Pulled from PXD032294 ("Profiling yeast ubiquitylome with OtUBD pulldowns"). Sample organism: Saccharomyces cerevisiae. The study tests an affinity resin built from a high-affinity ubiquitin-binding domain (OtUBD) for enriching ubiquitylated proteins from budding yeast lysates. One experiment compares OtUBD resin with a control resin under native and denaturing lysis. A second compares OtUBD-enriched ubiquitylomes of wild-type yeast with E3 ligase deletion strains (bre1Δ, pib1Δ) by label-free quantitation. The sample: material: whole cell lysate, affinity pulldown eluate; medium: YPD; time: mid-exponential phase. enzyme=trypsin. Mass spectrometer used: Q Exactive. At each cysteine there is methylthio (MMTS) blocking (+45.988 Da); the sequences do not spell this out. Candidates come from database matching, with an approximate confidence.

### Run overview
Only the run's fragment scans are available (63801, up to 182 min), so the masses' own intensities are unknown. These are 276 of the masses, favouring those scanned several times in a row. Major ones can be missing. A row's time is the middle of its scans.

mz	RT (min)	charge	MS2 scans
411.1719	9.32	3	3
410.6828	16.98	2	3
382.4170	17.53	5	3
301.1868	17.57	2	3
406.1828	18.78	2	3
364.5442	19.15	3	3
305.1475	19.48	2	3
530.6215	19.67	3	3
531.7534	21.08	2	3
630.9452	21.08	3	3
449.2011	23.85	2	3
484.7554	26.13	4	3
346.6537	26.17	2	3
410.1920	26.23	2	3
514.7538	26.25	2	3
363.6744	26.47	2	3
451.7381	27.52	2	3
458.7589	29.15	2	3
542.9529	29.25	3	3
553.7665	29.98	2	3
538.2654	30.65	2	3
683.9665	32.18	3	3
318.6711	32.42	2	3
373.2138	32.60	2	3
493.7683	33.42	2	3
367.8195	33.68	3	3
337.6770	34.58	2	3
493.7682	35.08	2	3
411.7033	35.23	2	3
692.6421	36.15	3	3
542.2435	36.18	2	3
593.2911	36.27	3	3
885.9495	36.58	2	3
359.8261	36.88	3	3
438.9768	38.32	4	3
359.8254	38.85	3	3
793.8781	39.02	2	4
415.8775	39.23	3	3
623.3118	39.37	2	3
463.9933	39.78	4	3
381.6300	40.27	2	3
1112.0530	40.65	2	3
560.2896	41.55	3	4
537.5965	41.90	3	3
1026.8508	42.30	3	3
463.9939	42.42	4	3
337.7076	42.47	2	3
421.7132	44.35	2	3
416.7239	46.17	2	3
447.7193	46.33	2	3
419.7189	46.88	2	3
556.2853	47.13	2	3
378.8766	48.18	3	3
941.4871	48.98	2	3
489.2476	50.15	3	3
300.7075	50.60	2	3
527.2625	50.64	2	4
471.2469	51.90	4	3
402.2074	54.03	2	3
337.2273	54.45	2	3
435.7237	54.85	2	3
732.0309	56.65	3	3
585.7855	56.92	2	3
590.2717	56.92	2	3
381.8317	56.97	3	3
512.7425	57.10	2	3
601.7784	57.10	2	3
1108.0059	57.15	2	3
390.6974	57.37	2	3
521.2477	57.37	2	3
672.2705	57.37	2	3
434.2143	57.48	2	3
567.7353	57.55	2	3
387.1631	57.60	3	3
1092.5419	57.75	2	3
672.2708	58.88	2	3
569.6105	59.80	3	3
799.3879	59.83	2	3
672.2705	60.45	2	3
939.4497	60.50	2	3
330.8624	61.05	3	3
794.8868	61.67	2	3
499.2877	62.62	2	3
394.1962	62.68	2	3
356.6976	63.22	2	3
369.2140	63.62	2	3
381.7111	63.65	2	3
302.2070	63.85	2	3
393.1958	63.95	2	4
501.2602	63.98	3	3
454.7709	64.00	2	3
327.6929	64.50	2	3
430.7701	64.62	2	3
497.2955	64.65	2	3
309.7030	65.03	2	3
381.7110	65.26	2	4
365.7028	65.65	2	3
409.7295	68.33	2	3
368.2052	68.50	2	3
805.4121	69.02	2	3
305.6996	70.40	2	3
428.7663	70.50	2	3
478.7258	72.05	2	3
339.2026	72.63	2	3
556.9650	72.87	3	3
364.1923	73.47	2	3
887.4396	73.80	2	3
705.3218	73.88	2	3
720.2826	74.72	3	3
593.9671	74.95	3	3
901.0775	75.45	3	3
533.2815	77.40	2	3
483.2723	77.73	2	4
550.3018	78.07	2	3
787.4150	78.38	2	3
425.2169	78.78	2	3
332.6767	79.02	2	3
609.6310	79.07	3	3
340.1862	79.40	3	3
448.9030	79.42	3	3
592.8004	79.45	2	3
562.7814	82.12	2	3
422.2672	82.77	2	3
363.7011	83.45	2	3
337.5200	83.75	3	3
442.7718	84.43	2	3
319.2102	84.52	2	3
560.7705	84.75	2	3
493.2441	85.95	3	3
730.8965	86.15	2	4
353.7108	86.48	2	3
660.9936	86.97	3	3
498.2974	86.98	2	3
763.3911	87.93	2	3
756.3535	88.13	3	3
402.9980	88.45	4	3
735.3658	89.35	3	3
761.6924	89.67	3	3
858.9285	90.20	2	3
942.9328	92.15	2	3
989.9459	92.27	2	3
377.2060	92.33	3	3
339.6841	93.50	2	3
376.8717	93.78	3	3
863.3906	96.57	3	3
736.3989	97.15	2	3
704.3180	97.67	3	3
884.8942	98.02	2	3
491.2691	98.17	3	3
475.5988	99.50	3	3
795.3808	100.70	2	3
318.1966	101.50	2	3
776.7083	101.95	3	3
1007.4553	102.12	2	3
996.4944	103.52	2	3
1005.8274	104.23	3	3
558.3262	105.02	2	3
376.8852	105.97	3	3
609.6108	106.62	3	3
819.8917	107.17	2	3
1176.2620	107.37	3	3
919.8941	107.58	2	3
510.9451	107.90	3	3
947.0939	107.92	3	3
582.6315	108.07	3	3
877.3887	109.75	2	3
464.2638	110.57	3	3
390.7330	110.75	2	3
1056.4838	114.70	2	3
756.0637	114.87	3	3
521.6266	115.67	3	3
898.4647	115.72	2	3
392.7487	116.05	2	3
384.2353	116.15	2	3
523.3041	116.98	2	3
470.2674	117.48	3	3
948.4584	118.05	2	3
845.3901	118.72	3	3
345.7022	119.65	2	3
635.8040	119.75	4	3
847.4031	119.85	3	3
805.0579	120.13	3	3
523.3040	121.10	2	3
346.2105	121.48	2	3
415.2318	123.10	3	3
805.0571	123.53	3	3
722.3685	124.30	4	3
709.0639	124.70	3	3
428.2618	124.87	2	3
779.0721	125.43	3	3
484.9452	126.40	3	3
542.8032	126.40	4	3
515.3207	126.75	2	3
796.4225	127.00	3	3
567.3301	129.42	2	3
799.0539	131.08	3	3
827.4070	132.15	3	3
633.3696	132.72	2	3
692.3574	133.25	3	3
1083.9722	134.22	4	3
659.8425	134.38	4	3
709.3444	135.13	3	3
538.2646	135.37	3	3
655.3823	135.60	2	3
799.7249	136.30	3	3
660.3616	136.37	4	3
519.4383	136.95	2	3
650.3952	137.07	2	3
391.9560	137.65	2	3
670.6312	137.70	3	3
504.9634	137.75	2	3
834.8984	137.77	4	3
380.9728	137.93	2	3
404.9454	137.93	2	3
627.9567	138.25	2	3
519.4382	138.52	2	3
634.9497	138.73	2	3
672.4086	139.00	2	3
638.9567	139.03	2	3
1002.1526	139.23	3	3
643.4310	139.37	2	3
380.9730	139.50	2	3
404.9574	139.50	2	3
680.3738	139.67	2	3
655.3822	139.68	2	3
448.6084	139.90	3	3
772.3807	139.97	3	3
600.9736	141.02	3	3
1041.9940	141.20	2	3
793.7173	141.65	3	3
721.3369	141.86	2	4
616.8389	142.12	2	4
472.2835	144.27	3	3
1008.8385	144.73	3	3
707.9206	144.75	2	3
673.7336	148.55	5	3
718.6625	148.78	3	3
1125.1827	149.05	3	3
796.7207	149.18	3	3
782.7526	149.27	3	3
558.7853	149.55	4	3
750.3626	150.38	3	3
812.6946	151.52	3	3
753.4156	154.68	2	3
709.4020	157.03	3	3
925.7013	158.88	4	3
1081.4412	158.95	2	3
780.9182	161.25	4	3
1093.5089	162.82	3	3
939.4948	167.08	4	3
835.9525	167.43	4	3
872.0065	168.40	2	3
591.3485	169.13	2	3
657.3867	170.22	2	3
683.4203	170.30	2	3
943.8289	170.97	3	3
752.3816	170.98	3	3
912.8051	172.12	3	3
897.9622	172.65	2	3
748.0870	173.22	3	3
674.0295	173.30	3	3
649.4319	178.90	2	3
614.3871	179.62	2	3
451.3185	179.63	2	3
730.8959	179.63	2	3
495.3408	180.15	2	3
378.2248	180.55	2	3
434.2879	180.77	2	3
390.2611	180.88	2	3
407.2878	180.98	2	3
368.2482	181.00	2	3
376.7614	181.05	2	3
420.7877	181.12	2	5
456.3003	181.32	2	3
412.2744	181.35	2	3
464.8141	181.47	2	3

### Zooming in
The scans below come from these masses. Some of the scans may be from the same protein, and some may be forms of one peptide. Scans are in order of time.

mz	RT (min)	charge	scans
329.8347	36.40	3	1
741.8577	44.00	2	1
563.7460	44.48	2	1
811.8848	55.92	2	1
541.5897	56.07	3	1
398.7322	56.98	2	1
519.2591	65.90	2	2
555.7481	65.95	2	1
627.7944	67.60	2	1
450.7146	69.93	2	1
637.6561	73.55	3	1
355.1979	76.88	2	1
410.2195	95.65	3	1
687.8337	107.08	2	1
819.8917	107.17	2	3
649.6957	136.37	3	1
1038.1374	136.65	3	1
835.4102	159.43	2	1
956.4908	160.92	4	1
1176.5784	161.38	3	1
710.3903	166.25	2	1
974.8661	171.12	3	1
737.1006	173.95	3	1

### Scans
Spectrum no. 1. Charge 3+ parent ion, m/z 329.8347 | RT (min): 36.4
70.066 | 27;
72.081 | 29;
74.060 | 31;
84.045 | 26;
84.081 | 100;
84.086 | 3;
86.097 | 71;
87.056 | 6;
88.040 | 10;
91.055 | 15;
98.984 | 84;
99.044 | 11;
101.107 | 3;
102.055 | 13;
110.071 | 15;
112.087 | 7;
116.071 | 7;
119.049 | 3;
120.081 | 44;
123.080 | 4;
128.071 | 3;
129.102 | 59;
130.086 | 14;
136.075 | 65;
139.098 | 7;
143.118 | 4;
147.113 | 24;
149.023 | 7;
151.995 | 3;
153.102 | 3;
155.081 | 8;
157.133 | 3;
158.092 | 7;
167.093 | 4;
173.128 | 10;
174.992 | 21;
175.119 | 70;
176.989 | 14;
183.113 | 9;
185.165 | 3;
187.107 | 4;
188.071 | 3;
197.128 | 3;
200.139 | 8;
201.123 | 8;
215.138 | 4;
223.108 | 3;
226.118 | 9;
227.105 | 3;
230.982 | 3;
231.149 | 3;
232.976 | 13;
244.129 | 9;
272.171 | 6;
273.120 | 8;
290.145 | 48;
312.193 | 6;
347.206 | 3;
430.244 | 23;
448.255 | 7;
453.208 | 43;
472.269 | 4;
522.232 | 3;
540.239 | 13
Putative peptide: KAFTSYDR
ID confidence: near certain, 99%
Explained peaks: y1 +R 175.119, y2 +D 290.145, y3 +Y 453.208, y3++ 227.105, y4 +S 540.239, b2 +KA 200.139, b3 +F 347.206, b4 +T 448.255, y1-NH3 158.092, y2-NH3 273.120, y4-H2O 522.232, b2-NH3 183.113, b4-H2O 430.244, a1 101.107, Imm-T 74.060, Imm-K-NH3 84.081, Imm-D 88.040, Imm-R-NH3 112.087, Imm-F 120.081, Imm-Y 136.075

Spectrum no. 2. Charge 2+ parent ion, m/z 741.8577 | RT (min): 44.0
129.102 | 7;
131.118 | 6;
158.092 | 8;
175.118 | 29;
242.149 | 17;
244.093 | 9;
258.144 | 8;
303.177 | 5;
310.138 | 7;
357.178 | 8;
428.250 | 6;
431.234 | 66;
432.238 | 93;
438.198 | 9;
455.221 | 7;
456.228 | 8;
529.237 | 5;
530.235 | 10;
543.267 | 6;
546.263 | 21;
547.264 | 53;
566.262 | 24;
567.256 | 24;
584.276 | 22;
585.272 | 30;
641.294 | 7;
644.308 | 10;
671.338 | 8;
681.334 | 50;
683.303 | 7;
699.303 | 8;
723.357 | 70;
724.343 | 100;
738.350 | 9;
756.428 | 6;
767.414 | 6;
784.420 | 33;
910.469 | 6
Putative peptide: unknown

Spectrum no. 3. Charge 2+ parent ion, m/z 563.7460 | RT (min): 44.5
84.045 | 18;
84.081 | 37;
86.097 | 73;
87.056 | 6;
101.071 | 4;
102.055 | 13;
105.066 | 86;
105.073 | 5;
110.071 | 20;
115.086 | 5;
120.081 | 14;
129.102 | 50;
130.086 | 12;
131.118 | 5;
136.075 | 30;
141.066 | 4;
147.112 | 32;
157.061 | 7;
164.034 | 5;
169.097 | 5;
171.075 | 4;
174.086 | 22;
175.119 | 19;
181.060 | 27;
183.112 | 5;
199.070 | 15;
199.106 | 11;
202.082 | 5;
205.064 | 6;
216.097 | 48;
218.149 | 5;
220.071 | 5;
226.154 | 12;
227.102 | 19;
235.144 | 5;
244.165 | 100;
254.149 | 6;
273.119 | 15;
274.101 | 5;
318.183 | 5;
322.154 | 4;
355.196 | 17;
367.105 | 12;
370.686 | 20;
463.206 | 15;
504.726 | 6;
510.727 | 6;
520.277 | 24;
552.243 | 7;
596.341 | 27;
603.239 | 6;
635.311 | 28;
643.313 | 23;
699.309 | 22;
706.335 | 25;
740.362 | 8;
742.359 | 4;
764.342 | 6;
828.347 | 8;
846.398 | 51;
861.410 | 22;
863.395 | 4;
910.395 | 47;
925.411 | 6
Putative peptide: NSPEFTEM[Oxidation]R
ID confidence: very likely, 90%
Explained peaks: y1 +R 175.119, y2 +M[Oxidation] 322.154, y4 +TE 552.243, y5 +F 699.309, y6 +E 828.347, y7 +P 925.411, y7++ 463.206, b2 +NS 202.082, y5-CH4SO 635.311, y7-CH4SO 861.410, a1 87.056, a2 174.086, Imm-E-H2O 84.045, Imm-E 102.055, Imm-F 120.081

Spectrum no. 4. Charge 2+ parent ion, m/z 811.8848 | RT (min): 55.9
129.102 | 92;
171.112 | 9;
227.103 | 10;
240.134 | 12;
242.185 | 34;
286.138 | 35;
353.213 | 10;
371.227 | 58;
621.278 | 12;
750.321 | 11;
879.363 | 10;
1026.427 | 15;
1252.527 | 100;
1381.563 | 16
Putative peptide: LKEPEFEESSGNEK
ID confidence: very likely, 90%
Explained peaks: y6 621.278, y7 +E 750.321, y8 +E 879.363, y9 +F 1026.427, y11 +PE 1252.527, y12 +E 1381.563, b2 +LK 242.185, b3 +E 371.227, y1-H2O 129.102, b3-H2O 353.213, internal EP 227.103

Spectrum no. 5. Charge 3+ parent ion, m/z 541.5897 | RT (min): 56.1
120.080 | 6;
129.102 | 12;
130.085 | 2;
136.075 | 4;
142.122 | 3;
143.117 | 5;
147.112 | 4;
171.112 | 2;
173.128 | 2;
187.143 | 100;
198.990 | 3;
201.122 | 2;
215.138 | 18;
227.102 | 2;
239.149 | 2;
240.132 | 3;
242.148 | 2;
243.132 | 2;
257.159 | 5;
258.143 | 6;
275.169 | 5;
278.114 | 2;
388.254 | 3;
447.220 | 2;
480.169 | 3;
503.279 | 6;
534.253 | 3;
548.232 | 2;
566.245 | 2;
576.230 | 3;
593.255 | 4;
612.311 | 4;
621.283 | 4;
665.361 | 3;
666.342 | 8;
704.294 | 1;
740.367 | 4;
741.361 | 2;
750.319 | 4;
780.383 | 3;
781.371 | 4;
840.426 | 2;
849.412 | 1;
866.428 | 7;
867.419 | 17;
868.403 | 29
Putative peptide: LKEPEFEESSGNEK
ID confidence: very likely, 90%
Explained peaks: y1 +K 147.112, y4 +GNE 447.220, y5 +S 534.253, y6 +S 621.283, y7 +E 750.319, y1-H2O 129.102, y1-NH3 130.085, y2-H2O 258.143, Imm-F 120.080

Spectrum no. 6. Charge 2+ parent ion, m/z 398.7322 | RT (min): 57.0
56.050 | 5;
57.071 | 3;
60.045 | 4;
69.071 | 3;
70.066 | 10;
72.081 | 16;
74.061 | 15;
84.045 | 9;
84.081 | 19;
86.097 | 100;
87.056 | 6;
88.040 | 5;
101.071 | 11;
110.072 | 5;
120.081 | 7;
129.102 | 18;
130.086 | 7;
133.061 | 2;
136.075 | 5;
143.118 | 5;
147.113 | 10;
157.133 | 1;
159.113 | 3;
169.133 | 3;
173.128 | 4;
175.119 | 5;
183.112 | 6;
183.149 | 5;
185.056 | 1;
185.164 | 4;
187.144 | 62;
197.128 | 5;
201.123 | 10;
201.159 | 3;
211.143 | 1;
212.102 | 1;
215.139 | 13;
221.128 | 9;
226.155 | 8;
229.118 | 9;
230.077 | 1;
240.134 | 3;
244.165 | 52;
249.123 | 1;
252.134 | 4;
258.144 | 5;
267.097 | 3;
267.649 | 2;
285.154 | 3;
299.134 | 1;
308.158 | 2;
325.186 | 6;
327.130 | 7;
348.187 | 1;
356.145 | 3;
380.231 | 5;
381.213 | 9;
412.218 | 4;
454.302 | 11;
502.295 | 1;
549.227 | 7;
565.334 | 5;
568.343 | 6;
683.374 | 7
Putative peptide: LDNPIPK
ID confidence: near certain, 99%
Explained peaks: y1 +K 147.113, y2 +P 244.165, y4 +PI 454.302, y5 +N 568.343, y6 +D 683.374, b2 +LD 229.118, y1-H2O 129.102, y1-NH3 130.086, y2-H2O 226.155, a2 201.123, internal NPI 325.186, internal DNP 327.130, Imm-P 70.066, Imm-K-NH3 84.081, Imm-L/I 86.097, Imm-N 87.056, Imm-D 88.040

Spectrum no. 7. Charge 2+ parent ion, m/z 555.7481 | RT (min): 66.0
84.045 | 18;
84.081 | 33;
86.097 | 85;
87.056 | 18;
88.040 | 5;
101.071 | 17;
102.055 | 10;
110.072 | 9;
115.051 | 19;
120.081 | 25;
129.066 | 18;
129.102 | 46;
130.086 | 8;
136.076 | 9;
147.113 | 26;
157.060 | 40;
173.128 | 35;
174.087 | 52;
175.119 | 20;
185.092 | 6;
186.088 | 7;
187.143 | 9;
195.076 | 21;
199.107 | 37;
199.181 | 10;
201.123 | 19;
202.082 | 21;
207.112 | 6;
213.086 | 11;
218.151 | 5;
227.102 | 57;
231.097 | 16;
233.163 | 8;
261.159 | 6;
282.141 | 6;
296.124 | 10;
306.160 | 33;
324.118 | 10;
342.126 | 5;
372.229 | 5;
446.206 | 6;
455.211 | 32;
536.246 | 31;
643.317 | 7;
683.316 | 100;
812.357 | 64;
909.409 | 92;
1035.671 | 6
Compared with scan 3, the neutral mass is about 16.00 Da lighter. Shared peaks include that scan's b2 and y1. Shifted by that mass: that scan's y2 to 306.160, y4 to 536.246, y5 to 683.316, y6 to 812.357, y7 to 909.409.
Putative peptide: NSPEFTEMR
ID confidence: near certain, 99%
Explained peaks: y1 +R 175.119, y2 +M 306.160, y4 +TE 536.246, y5 +F 683.316, y6 +E 812.357, y7 +P 909.409, y7++ 455.211, b2 +NS 202.082, y7-H2O++ 446.206, a1 87.056, a2 174.087, internal SP 185.092, internal PE-CO 199.107, internal TE-H2O 213.086, internal PE 227.102, internal TE 231.097, Imm-E-H2O 84.045, Imm-E 102.055, Imm-F 120.081

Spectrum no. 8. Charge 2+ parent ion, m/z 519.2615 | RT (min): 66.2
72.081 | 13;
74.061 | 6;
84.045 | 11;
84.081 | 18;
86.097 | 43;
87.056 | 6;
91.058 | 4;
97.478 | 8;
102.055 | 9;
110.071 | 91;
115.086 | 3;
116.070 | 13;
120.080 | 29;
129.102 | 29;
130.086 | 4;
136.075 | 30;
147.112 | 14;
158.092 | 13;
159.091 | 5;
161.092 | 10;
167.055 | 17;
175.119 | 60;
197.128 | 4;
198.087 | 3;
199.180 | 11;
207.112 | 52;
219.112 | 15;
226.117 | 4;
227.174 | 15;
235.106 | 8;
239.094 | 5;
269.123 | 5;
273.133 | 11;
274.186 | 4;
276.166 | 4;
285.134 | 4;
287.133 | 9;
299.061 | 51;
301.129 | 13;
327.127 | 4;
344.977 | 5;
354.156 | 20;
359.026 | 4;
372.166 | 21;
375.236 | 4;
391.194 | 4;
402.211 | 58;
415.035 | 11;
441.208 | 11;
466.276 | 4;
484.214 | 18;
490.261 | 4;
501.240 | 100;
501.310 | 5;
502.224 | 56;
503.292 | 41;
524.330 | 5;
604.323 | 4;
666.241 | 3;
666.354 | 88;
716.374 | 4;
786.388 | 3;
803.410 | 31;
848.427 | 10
Putative peptide: SFHYQVTR
ID confidence: near certain, 99%
Explained peaks: y1 +R 175.119, y2 +T 276.166, y3 +V 375.236, y4 +Q 503.292, y5 +Y 666.354, y6 +H 803.410, y6++ 402.211, b2 +SF 235.106, b3 +H 372.166, y1-NH3 158.092, y6-NH3 786.388, b3-H2O 354.156, a2 207.112, internal HY-CO 273.133, internal FH 285.134, internal HY 301.129, internal YQV 391.194, Imm-V 72.081, Imm-T 74.061, Imm-Q-NH3 84.045, Imm-H 110.071, Imm-F 120.080, Imm-Y 136.075

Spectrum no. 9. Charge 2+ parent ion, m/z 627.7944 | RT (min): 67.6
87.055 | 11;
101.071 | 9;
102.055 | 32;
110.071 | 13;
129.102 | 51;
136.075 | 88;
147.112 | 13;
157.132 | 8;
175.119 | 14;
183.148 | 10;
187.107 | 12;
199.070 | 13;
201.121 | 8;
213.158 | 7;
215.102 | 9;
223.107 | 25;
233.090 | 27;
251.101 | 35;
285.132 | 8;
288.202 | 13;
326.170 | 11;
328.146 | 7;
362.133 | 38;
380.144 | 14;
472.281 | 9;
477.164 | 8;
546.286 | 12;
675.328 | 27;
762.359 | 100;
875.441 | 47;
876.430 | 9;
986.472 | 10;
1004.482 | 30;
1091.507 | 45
Putative peptide: YSEISEEEIR
ID confidence: near certain, 99%
Explained peaks: y1 +R 175.119, y2 +I 288.202, y4 +EE 546.286, y5 +E 675.328, y6 +S 762.359, y7 +I 875.441, y8 +E 1004.482, y9 +S 1091.507, b2 +YS 251.101, b3 +E 380.144, y8-H2O 986.472, b2-H2O 233.090, b3-H2O 362.133, a2 223.107, internal IS 201.121, Imm-E 102.055, Imm-Y 136.075

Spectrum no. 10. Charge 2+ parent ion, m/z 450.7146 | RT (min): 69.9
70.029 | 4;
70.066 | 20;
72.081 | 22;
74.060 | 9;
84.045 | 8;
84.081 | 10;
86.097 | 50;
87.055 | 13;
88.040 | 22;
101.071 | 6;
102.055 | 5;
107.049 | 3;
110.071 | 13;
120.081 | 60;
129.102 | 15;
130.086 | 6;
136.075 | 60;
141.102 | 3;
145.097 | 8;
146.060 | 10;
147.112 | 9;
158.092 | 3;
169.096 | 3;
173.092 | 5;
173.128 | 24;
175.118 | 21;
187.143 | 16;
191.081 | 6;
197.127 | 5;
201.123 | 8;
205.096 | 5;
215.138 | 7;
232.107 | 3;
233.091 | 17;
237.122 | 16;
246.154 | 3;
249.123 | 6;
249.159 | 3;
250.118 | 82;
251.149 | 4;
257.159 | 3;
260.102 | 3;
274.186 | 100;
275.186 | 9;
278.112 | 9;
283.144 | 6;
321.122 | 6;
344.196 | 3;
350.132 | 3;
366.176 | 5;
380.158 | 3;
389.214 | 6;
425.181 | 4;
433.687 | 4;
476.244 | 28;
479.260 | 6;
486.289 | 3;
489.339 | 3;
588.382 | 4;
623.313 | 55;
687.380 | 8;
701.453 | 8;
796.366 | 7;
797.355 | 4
Putative peptide: NYFSDVR
ID confidence: near certain, 99%
Explained peaks: y1 +R 175.118, y2 +V 274.186, y3 +D 389.214, y4 +S 476.244, y5 +F 623.313, b2 +NY 278.112, b3 +F 425.181, y1-NH3 158.092, y2-NH3 257.159, b2-H2O 260.102, a1 87.055, a2 250.118, internal FSD 350.132, Imm-V 72.081, Imm-D 88.040, Imm-F 120.081, Imm-Y 136.075

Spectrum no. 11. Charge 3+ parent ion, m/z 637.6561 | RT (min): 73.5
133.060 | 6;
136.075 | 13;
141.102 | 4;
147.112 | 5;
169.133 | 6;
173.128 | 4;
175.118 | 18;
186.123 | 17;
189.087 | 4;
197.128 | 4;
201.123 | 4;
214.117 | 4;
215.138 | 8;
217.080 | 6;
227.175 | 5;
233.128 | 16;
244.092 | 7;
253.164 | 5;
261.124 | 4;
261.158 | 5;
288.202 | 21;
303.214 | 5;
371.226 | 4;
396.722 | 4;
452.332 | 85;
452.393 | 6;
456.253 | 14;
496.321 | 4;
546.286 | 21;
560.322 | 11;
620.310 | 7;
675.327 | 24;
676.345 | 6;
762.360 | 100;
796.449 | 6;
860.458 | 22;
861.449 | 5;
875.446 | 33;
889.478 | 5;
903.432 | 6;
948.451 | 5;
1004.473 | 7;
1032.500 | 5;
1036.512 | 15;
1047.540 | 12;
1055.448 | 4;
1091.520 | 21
Against scan 9, this peptide measures about 656.37 Da heavier. The peaks in common include scan 9's y1, y2, y4, y5, y6, y7 and y9. Shifted by that mass: scan 9's b3 to 1036.512 (b9 here).
Putative peptide: KKGM[Oxidation]VPYSEISEEEIR
ID confidence: near certain, 99%
Explained peaks: y1 +R 175.118, y2 +I 288.202, y4 +EE 546.286, y5 +E 675.327, y6 +S 762.360, y7 +I 875.446, y9 +SE 1091.520, b5 560.322, b9 1036.512, b5-CH4SO 496.321, internal VP-CO 169.133, internal IS-CO 173.128, internal KG 186.123, internal SE-CO 189.087, internal VP 197.128, internal IS 201.123, internal SE 217.080, internal PY-CO 233.128, internal PY 261.124, Imm-Y 136.075

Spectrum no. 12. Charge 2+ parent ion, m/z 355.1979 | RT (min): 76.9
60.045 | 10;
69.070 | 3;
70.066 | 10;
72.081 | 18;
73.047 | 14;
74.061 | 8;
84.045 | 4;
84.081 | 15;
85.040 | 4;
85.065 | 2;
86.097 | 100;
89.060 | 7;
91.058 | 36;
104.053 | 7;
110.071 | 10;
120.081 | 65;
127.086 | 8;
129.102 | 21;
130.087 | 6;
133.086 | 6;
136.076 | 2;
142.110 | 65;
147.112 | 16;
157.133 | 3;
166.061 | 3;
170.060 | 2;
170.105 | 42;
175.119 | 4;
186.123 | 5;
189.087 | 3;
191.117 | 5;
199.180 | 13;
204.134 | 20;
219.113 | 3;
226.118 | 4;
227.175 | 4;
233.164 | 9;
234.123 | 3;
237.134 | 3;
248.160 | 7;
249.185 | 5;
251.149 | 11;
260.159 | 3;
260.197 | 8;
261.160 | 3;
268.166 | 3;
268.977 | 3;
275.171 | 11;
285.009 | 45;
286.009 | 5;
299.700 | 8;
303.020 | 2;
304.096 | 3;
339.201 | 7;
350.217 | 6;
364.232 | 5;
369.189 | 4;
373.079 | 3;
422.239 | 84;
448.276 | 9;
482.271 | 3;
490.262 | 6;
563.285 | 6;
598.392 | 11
Putative peptide: unassigned

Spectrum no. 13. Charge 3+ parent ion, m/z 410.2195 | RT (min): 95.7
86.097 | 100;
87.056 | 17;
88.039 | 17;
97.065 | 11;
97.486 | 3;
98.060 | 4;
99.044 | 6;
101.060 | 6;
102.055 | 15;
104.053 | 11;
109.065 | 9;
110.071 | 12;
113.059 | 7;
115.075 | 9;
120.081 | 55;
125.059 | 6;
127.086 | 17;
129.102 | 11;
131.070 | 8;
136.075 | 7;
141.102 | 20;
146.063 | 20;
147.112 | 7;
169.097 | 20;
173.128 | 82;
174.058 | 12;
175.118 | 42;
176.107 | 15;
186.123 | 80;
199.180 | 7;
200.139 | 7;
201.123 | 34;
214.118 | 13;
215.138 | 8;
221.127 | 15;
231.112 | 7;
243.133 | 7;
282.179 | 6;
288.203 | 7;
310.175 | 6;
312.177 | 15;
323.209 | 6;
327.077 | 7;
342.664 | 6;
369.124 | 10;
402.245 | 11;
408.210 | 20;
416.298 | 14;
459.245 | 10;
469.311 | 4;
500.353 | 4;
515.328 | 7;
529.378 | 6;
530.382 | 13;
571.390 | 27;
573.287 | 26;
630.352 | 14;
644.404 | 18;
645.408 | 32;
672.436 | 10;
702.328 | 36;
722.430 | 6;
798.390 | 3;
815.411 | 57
Putative peptide: NVSILENFHR
ID confidence: near certain, 99%
Explained peaks: y1 +R 175.118, y2 +H 312.177, y3 +F 459.245, y4 +N 573.287, y5 +E 702.328, y6 +L 815.411, y6++ 408.210, b2 +NV 214.118, y5-H2O++ 342.664, y6-NH3 798.390, a1 87.056, a2 186.123, internal SI-CO 173.128, internal SI 201.123, internal LE-CO 215.138, internal LE 243.133, Imm-L/I 86.097, Imm-E 102.055, Imm-H 110.071, Imm-F 120.081

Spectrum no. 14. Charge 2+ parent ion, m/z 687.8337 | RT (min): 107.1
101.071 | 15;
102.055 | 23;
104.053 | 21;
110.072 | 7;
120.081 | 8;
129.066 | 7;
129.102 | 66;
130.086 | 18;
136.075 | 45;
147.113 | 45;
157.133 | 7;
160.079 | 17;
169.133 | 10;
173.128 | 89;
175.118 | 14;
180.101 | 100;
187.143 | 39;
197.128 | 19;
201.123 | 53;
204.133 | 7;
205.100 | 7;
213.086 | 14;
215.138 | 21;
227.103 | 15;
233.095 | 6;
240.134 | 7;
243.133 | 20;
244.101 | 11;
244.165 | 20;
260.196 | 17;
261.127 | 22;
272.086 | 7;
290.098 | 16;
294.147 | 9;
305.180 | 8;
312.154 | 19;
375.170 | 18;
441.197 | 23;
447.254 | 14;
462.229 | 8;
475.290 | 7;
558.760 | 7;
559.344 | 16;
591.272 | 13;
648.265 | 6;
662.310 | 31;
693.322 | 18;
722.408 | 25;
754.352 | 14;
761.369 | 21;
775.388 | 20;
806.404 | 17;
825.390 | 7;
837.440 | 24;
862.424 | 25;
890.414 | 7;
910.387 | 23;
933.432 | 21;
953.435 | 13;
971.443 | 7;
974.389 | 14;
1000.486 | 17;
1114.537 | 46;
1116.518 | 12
Putative peptide: IM[Oxidation]NYDYGELLK
ID confidence: near certain, 99%
Explained peaks: y1 +K 147.113, y2 +L 260.196, y5 +GEL 559.344, y6 +Y 722.408, y7 +D 837.440, y9 +NY 1114.537, b2 +IM[Oxidation] 261.127, b3 +N 375.170, y1-H2O 129.102, y1-NH3 130.086, b2-CH4SO 197.128, Imm-E 102.055, Imm-M 104.053, Imm-Y 136.075

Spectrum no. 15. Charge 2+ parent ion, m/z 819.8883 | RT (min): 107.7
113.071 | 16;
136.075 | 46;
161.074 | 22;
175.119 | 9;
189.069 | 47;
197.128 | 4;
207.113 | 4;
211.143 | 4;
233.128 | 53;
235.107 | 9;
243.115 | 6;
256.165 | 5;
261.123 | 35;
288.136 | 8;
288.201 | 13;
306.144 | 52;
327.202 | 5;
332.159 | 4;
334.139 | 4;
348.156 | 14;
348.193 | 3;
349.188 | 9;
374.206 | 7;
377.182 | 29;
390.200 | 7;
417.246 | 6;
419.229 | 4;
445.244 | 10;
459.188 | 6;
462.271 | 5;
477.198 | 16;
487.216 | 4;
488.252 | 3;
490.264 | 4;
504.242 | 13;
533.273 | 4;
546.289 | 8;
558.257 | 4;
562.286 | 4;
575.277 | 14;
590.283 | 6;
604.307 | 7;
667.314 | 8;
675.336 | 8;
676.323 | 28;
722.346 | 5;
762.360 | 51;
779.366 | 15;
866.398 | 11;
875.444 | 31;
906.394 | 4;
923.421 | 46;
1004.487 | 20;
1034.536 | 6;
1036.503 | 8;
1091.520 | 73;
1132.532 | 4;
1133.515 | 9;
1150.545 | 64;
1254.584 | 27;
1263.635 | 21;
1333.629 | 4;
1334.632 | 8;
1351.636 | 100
Against scan 9, this peptide measures about 384.19 Da heavier. Shared peaks include scan 9's y1, y2, y4, y5, y6, y7, y8 and y9.
Putative peptide: GMVPYSEISEEEIR
ID confidence: near certain, 99%
Explained peaks: y1 +R 175.119, y2 +I 288.201, y3 +E 417.246, y4 +E 546.289, y5 +E 675.336, y6 +S 762.360, y7 +I 875.444, y8 +E 1004.487, y9 +S 1091.520, y10 +Y 1254.584, y11 +P 1351.636, y11++ 676.323, b2 +GM 189.069, b3 +V 288.136, y11-H2O 1333.629, y11-H2O++ 667.314, a2 161.074, internal VP 197.128, internal PY-CO 233.128, internal PY 261.123, internal PYS 348.156, internal PYSE 477.198, internal PYSEI 590.283, Imm-Y 136.075

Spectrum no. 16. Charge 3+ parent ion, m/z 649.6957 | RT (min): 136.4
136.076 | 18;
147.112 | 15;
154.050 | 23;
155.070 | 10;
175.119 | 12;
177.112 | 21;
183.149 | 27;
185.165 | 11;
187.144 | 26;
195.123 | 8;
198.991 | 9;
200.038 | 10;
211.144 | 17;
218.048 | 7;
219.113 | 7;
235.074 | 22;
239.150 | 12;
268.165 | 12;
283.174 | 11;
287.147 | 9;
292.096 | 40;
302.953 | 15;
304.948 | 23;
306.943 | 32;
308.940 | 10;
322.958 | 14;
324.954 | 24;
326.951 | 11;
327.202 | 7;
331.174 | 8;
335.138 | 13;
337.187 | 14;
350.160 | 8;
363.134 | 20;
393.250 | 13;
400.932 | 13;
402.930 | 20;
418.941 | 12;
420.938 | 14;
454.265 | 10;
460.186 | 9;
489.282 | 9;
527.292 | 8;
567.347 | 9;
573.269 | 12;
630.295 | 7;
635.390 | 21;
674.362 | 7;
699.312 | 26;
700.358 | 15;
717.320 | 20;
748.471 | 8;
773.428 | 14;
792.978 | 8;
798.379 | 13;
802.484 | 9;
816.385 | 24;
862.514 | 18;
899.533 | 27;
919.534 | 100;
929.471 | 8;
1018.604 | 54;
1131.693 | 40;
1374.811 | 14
Putative peptide: SM[Oxidation]GAPIGSVLVGNLK[GG]FVK
ID confidence: very likely, 90%
Explained peaks: y1 +K 147.112, y3 +FV 393.250, y4 +K[GG] 635.390, y5 +L 748.471, y6 +N 862.514, y7 +G 919.534, y8 +V 1018.604, y9 +L 1131.693, y12 +GSV 1374.811, y14++ +PI 792.978, b2 +SM[Oxidation] 235.074, b3 +G 292.096, b4 +A 363.134, b5 +P 460.186, b6 +I 573.269, b7 +G 630.295, b8 +S 717.320, b9 +V 816.385, b10 +L 929.471, b8-H2O 699.312, b9-H2O 798.379, a4 335.138, internal PI-CO 183.149, internal PI 211.144, internal PIG 268.165, internal PIGSV 454.265, internal K[GG]FV 489.282, internal GNLK[GG] 527.292, internal PIGSVL 567.347

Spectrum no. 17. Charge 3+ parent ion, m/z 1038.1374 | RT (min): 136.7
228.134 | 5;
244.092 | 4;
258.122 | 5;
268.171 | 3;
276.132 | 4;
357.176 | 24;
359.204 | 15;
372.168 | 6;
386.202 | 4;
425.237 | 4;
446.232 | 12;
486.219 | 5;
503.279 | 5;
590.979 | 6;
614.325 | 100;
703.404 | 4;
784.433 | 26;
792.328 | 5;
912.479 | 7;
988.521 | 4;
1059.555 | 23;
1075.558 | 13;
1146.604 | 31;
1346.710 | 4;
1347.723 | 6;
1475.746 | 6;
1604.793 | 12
Putative peptide: WANPSEESLEDSYDQSNVFQGLPASPSR via the M+2 peak
ID confidence: likely, 80%
Close rivals: WANPSEESLEDSYDQSN[Deamidated]VFQGLPASPSR via the M+1 peak (long shot, 5%)
Explained peaks (first sequence): y3 +PSR 359.204, y4 +S 446.232, y6 +PA 614.325, y8 +GL 784.433, y9 +Q 912.479, y10 +F 1059.555, b2 +WA 258.122, b3 +N 372.168, internal DQ 244.092, internal FQ 276.132

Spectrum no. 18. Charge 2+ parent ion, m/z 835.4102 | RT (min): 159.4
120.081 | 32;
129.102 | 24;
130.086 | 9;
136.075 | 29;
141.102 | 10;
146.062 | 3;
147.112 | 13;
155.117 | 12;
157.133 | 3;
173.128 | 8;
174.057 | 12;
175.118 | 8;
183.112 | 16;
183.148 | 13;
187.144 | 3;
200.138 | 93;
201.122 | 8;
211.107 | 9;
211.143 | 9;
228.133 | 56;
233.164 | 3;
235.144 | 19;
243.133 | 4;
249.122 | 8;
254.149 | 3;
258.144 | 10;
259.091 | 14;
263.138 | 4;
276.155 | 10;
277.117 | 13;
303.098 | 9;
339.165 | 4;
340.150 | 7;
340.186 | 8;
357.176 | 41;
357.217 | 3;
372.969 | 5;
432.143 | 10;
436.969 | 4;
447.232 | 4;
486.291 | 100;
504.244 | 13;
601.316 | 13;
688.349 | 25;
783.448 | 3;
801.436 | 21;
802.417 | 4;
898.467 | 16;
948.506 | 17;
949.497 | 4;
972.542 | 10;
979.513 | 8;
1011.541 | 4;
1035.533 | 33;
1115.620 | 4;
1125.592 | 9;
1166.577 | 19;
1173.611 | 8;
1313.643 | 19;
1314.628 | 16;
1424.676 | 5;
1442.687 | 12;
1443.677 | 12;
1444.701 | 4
Putative peptide: NIEFMSFLSDPIEK
ID confidence: near certain, 99%
Explained peaks: y1 +K 147.112, y2 +E 276.155, y4 +PI 486.291, y5 +D 601.316, y6 +S 688.349, y7 +L 801.436, y8 +F 948.506, y9 +S 1035.533, y10 +M 1166.577, y11 +F 1313.643, y12 +E 1442.687, b2 +NI 228.133, b3 +E 357.176, b4 +F 504.244, y1-H2O 129.102, y1-NH3 130.086, y2-H2O 258.144, y12-H2O 1424.676, b2-NH3 211.107, b3-H2O 339.165, b3-NH3 340.150, a2 200.138, internal LS-CO 173.128, internal LS-H2O 183.112, internal PI-CO 183.148, internal LS 201.122, internal PI 211.143, internal IE 243.133, internal EF-CO 249.122, internal EF 277.117, internal PIE 340.186, Imm-F 120.081

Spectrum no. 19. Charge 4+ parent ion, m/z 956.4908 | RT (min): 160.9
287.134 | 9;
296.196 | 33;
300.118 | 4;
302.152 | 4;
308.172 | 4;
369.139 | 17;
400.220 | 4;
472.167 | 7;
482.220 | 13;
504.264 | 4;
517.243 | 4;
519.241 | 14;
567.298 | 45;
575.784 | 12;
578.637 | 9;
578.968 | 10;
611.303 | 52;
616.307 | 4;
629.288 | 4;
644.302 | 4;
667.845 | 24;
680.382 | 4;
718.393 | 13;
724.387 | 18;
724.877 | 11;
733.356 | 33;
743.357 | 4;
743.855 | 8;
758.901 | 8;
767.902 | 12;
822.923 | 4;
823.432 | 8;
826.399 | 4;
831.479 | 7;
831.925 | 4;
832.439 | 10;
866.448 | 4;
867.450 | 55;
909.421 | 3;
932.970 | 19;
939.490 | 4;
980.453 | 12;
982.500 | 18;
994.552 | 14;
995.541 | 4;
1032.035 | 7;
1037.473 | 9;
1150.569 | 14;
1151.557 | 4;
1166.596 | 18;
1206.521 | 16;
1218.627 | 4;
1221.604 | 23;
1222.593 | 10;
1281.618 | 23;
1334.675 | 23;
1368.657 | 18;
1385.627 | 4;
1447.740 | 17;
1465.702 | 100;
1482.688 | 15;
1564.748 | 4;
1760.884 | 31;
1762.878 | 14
Putative peptide: AHVYTHEAAGLAILSQAMVVPVVPSN[Deamidated]GDYLTLEDIK
ID confidence: near certain, 98%
Explained peaks: y4 504.264, y6 +TL 718.393, y7 +L 831.479, y8 +Y 994.552, y10 +GD 1166.596, y11 +N[Deamidated] 1281.618, y12 +S 1368.657, y13 +P 1465.702, y13++ 733.356, y14 +V 1564.748, y16 +PV 1760.884, b3 +AHV 308.172, b8 909.421, b9 +A 980.453, b10 +G 1037.473, b10++ 519.241, b11 +L 1150.569, b11++ 575.784, b12 +A 1221.604, b12++ 611.303, b13 +I 1334.675, b13++ 667.845, b14++ +L 724.387, b15++ +S 767.902, b16++ +Q 831.925, b17++ +A 867.450, b17+++ 578.637, b18++ +M 932.970, b19++ +V 982.500, b20++ +V 1032.035, b15-H2O++ 758.901, b16-H2O++ 822.923, b16-NH3++ 823.432, internal SQA 287.134, internal VVP 296.196, internal PSN[Deamidated] 300.118, internal AMV 302.152, internal LSQA 400.220, internal PSN[Deamidated]GD 472.167, b17+++ 13C 578.968

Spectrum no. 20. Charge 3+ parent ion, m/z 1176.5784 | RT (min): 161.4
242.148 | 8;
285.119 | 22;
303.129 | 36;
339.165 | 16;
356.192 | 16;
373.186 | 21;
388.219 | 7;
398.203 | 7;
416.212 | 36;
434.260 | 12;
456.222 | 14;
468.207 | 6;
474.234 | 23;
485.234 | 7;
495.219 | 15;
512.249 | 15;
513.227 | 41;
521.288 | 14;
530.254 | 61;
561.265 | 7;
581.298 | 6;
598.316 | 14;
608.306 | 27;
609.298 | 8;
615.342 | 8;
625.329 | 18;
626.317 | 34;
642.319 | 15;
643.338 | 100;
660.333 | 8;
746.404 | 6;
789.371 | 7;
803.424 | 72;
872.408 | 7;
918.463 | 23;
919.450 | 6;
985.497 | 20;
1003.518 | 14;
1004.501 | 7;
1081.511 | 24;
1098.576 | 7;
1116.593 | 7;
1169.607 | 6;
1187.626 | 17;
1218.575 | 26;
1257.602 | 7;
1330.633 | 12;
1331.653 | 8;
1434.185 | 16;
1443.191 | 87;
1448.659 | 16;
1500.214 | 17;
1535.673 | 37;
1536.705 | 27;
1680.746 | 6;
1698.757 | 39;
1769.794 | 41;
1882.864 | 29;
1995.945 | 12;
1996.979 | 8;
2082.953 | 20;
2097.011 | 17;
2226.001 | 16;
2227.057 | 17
Putative peptide: SSQLNIPQFTSVETLLAYSTEHYDGPQSSLSK
ID confidence: near certain, 99%
Explained peaks: y4 434.260, y5 +S 521.288, y7 +PQ 746.404, y8 +G 803.424, y10 +YD 1081.511, y11 +H 1218.575, y13 +TE 1448.659, y15 +YS 1698.757, y16 +A 1769.794, y17 +L 1882.864, y18 +L 1995.945, y19 +T 2097.011, y24++ 1330.633, y26++ +PQ 1443.191, b3 +SSQ 303.129, b4 +L 416.212, b5 +N 530.254, b6 +I 643.338, y15-H2O 1680.746, y26-H2O++ 1434.185, b3-H2O 285.119, b4-H2O 398.203, b5-H2O 512.249, b5-NH3 513.227, b6-H2O 625.329, b6-NH3 626.317, a4 388.219, a6 615.342, internal QL 242.148, internal QLN 356.192, internal PQF 373.186, internal PQFT 474.234, internal PQFTS 561.265, internal PQFTSV 660.333

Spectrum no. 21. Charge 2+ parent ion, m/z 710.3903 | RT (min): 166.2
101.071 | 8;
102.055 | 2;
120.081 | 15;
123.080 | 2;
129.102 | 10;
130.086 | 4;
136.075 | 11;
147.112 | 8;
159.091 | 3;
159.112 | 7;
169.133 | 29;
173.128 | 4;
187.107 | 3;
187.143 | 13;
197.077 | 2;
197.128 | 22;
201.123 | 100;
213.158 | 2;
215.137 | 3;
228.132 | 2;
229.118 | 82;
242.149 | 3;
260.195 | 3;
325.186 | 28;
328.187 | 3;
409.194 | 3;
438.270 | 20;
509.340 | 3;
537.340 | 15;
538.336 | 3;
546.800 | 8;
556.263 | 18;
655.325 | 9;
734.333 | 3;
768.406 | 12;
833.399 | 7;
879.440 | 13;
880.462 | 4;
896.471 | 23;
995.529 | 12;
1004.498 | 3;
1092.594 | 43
Putative peptide: DIVPVQLVFCLK
ID confidence: near certain, 99%
Explained peaks: y1 +K 147.112, y2 +L 260.195, y3 +C 409.194, y4 +F 556.263, y5 +V 655.325, y6 +L 768.406, y7 +Q 896.471, y8 +V 995.529, y9 +P 1092.594, y9++ 546.800, b2 +DI 229.118, b3 +V 328.187, y1-H2O 129.102, y1-NH3 130.086, y7-NH3 879.440, a2 201.123, internal VP-CO 169.133, internal VP 197.128, internal IV 213.158, internal VQ 228.132, internal QL 242.149, internal PVQ 325.186, internal PVQL 438.270, internal PVQLV 537.340, Imm-Q 101.071, Imm-F 120.081

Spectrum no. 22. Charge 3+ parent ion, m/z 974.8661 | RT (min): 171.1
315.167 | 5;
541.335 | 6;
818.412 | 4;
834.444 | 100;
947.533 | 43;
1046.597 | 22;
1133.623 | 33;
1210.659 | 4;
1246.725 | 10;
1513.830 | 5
Putative peptide: ISNILDKPLESVFGYISVLPGALSAYR
ID confidence: very likely, 90%
Explained peaks: y8 834.444, y9 +L 947.533, y10 +V 1046.597, y11 +S 1133.623, y12 +I 1246.725, b3 +ISN 315.167, b5 +IL 541.335, b11 1210.659, b14 +VFG 1513.830

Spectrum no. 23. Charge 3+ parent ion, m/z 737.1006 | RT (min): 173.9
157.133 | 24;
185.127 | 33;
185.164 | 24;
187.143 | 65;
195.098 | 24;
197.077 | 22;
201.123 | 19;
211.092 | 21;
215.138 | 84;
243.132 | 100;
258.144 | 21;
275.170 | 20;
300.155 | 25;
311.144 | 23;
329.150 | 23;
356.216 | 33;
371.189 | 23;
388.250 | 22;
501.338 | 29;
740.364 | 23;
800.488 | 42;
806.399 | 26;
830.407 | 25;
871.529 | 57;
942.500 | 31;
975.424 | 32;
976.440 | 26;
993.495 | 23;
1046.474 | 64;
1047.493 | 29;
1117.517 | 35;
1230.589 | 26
Putative peptide: AIPIVEAM[Oxidation]TALVLADALLIQK
ID confidence: very likely, 90%
Explained peaks: y2 +QK 275.170, y3 +I 388.250, y4 +L 501.338, y7 +DAL 800.488, y8 +A 871.529, b2 +AI 185.127, b9 942.500, y2-NH3 258.144, a2 157.133, internal VEA 300.155, internal LADA 371.189

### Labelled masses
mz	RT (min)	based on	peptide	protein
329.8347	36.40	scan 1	KAFTSYDR	RPS16A
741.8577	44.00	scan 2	unassigned	-
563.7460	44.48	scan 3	NSPEFTEM[Oxidation]R	CHS2
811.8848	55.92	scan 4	LKEPEFEESSGNEK	CHS2
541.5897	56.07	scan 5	LKEPEFEESSGNEK	CHS2
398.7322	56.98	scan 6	LDNPIPK	CHS2
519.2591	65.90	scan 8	SFHYQVTR	GLY1
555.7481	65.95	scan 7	NSPEFTEMR	CHS2
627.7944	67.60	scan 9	YSEISEEEIR	THI7 (or a close relative)
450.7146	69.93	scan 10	NYFSDVR	TED1
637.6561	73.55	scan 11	KKGM[Oxidation]VPYSEISEEEIR	THI7 (or a close relative)
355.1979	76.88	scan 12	unassigned	-
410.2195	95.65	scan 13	NVSILENFHR	PDE2
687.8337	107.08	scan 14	IM[Oxidation]NYDYGELLK	SGE1
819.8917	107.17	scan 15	GMVPYSEISEEEIR	THI7 (or a close relative)
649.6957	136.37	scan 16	SM[Oxidation]GAPIGSVLVGNLK[GG]FVK	GLY1
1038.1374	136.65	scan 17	WANPSEESLEDSYDQSNVFQGLPASPSR via the M+2 peak (uncertain)	CHS2
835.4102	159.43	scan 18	NIEFMSFLSDPIEK	PDE2
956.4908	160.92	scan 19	AHVYTHEAAGLAILSQAMVVPVVPSN[Deamidated]GDYLTLEDIK	GLY1
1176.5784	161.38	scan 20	SSQLNIPQFTSVETLLAYSTEHYDGPQSSLSK	SGE1
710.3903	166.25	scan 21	DIVPVQLVFCLK	CHS2
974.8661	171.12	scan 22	ISNILDKPLESVFGYISVLPGALSAYR	CHS2
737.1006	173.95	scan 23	AIPIVEAM[Oxidation]TALVLADALLIQK	ARO2

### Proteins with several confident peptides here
- Scans 3, 4, 5, 6, 7, 17, 21 and 22: 6 peptides of Chitin synthase 2 (CHS2, P14180). These scans cover residues 36-63, 239-245, 255-263, 400-411, 496-522 and 849-862 of its 963 residues.
- Scans 8, 16 and 19: 3 peptides of Low specificity L-threonine aldolase (GLY1, P37303). These scans cover residues 96-131, 214-231 and 327-334 of its 387 residues.
- Scans 9, 11 and 15: 3 peptides of Thiamine transporter (THI7, Q05998). These scans cover residues 526-541 of its 598 residues. Each could also come from a close relative.
- Scans 13 and 18: 2 peptides of 3',5'-cyclic-nucleotide phosphodiesterase 2 (PDE2, P06776). These scans cover residues 183-196 and 327-336 of its 526 residues.
- Scans 14 and 20: 2 peptides of Protein SGE1 (SGE1, P33335). These scans cover residues 201-211 and 472-503 of its 543 residues.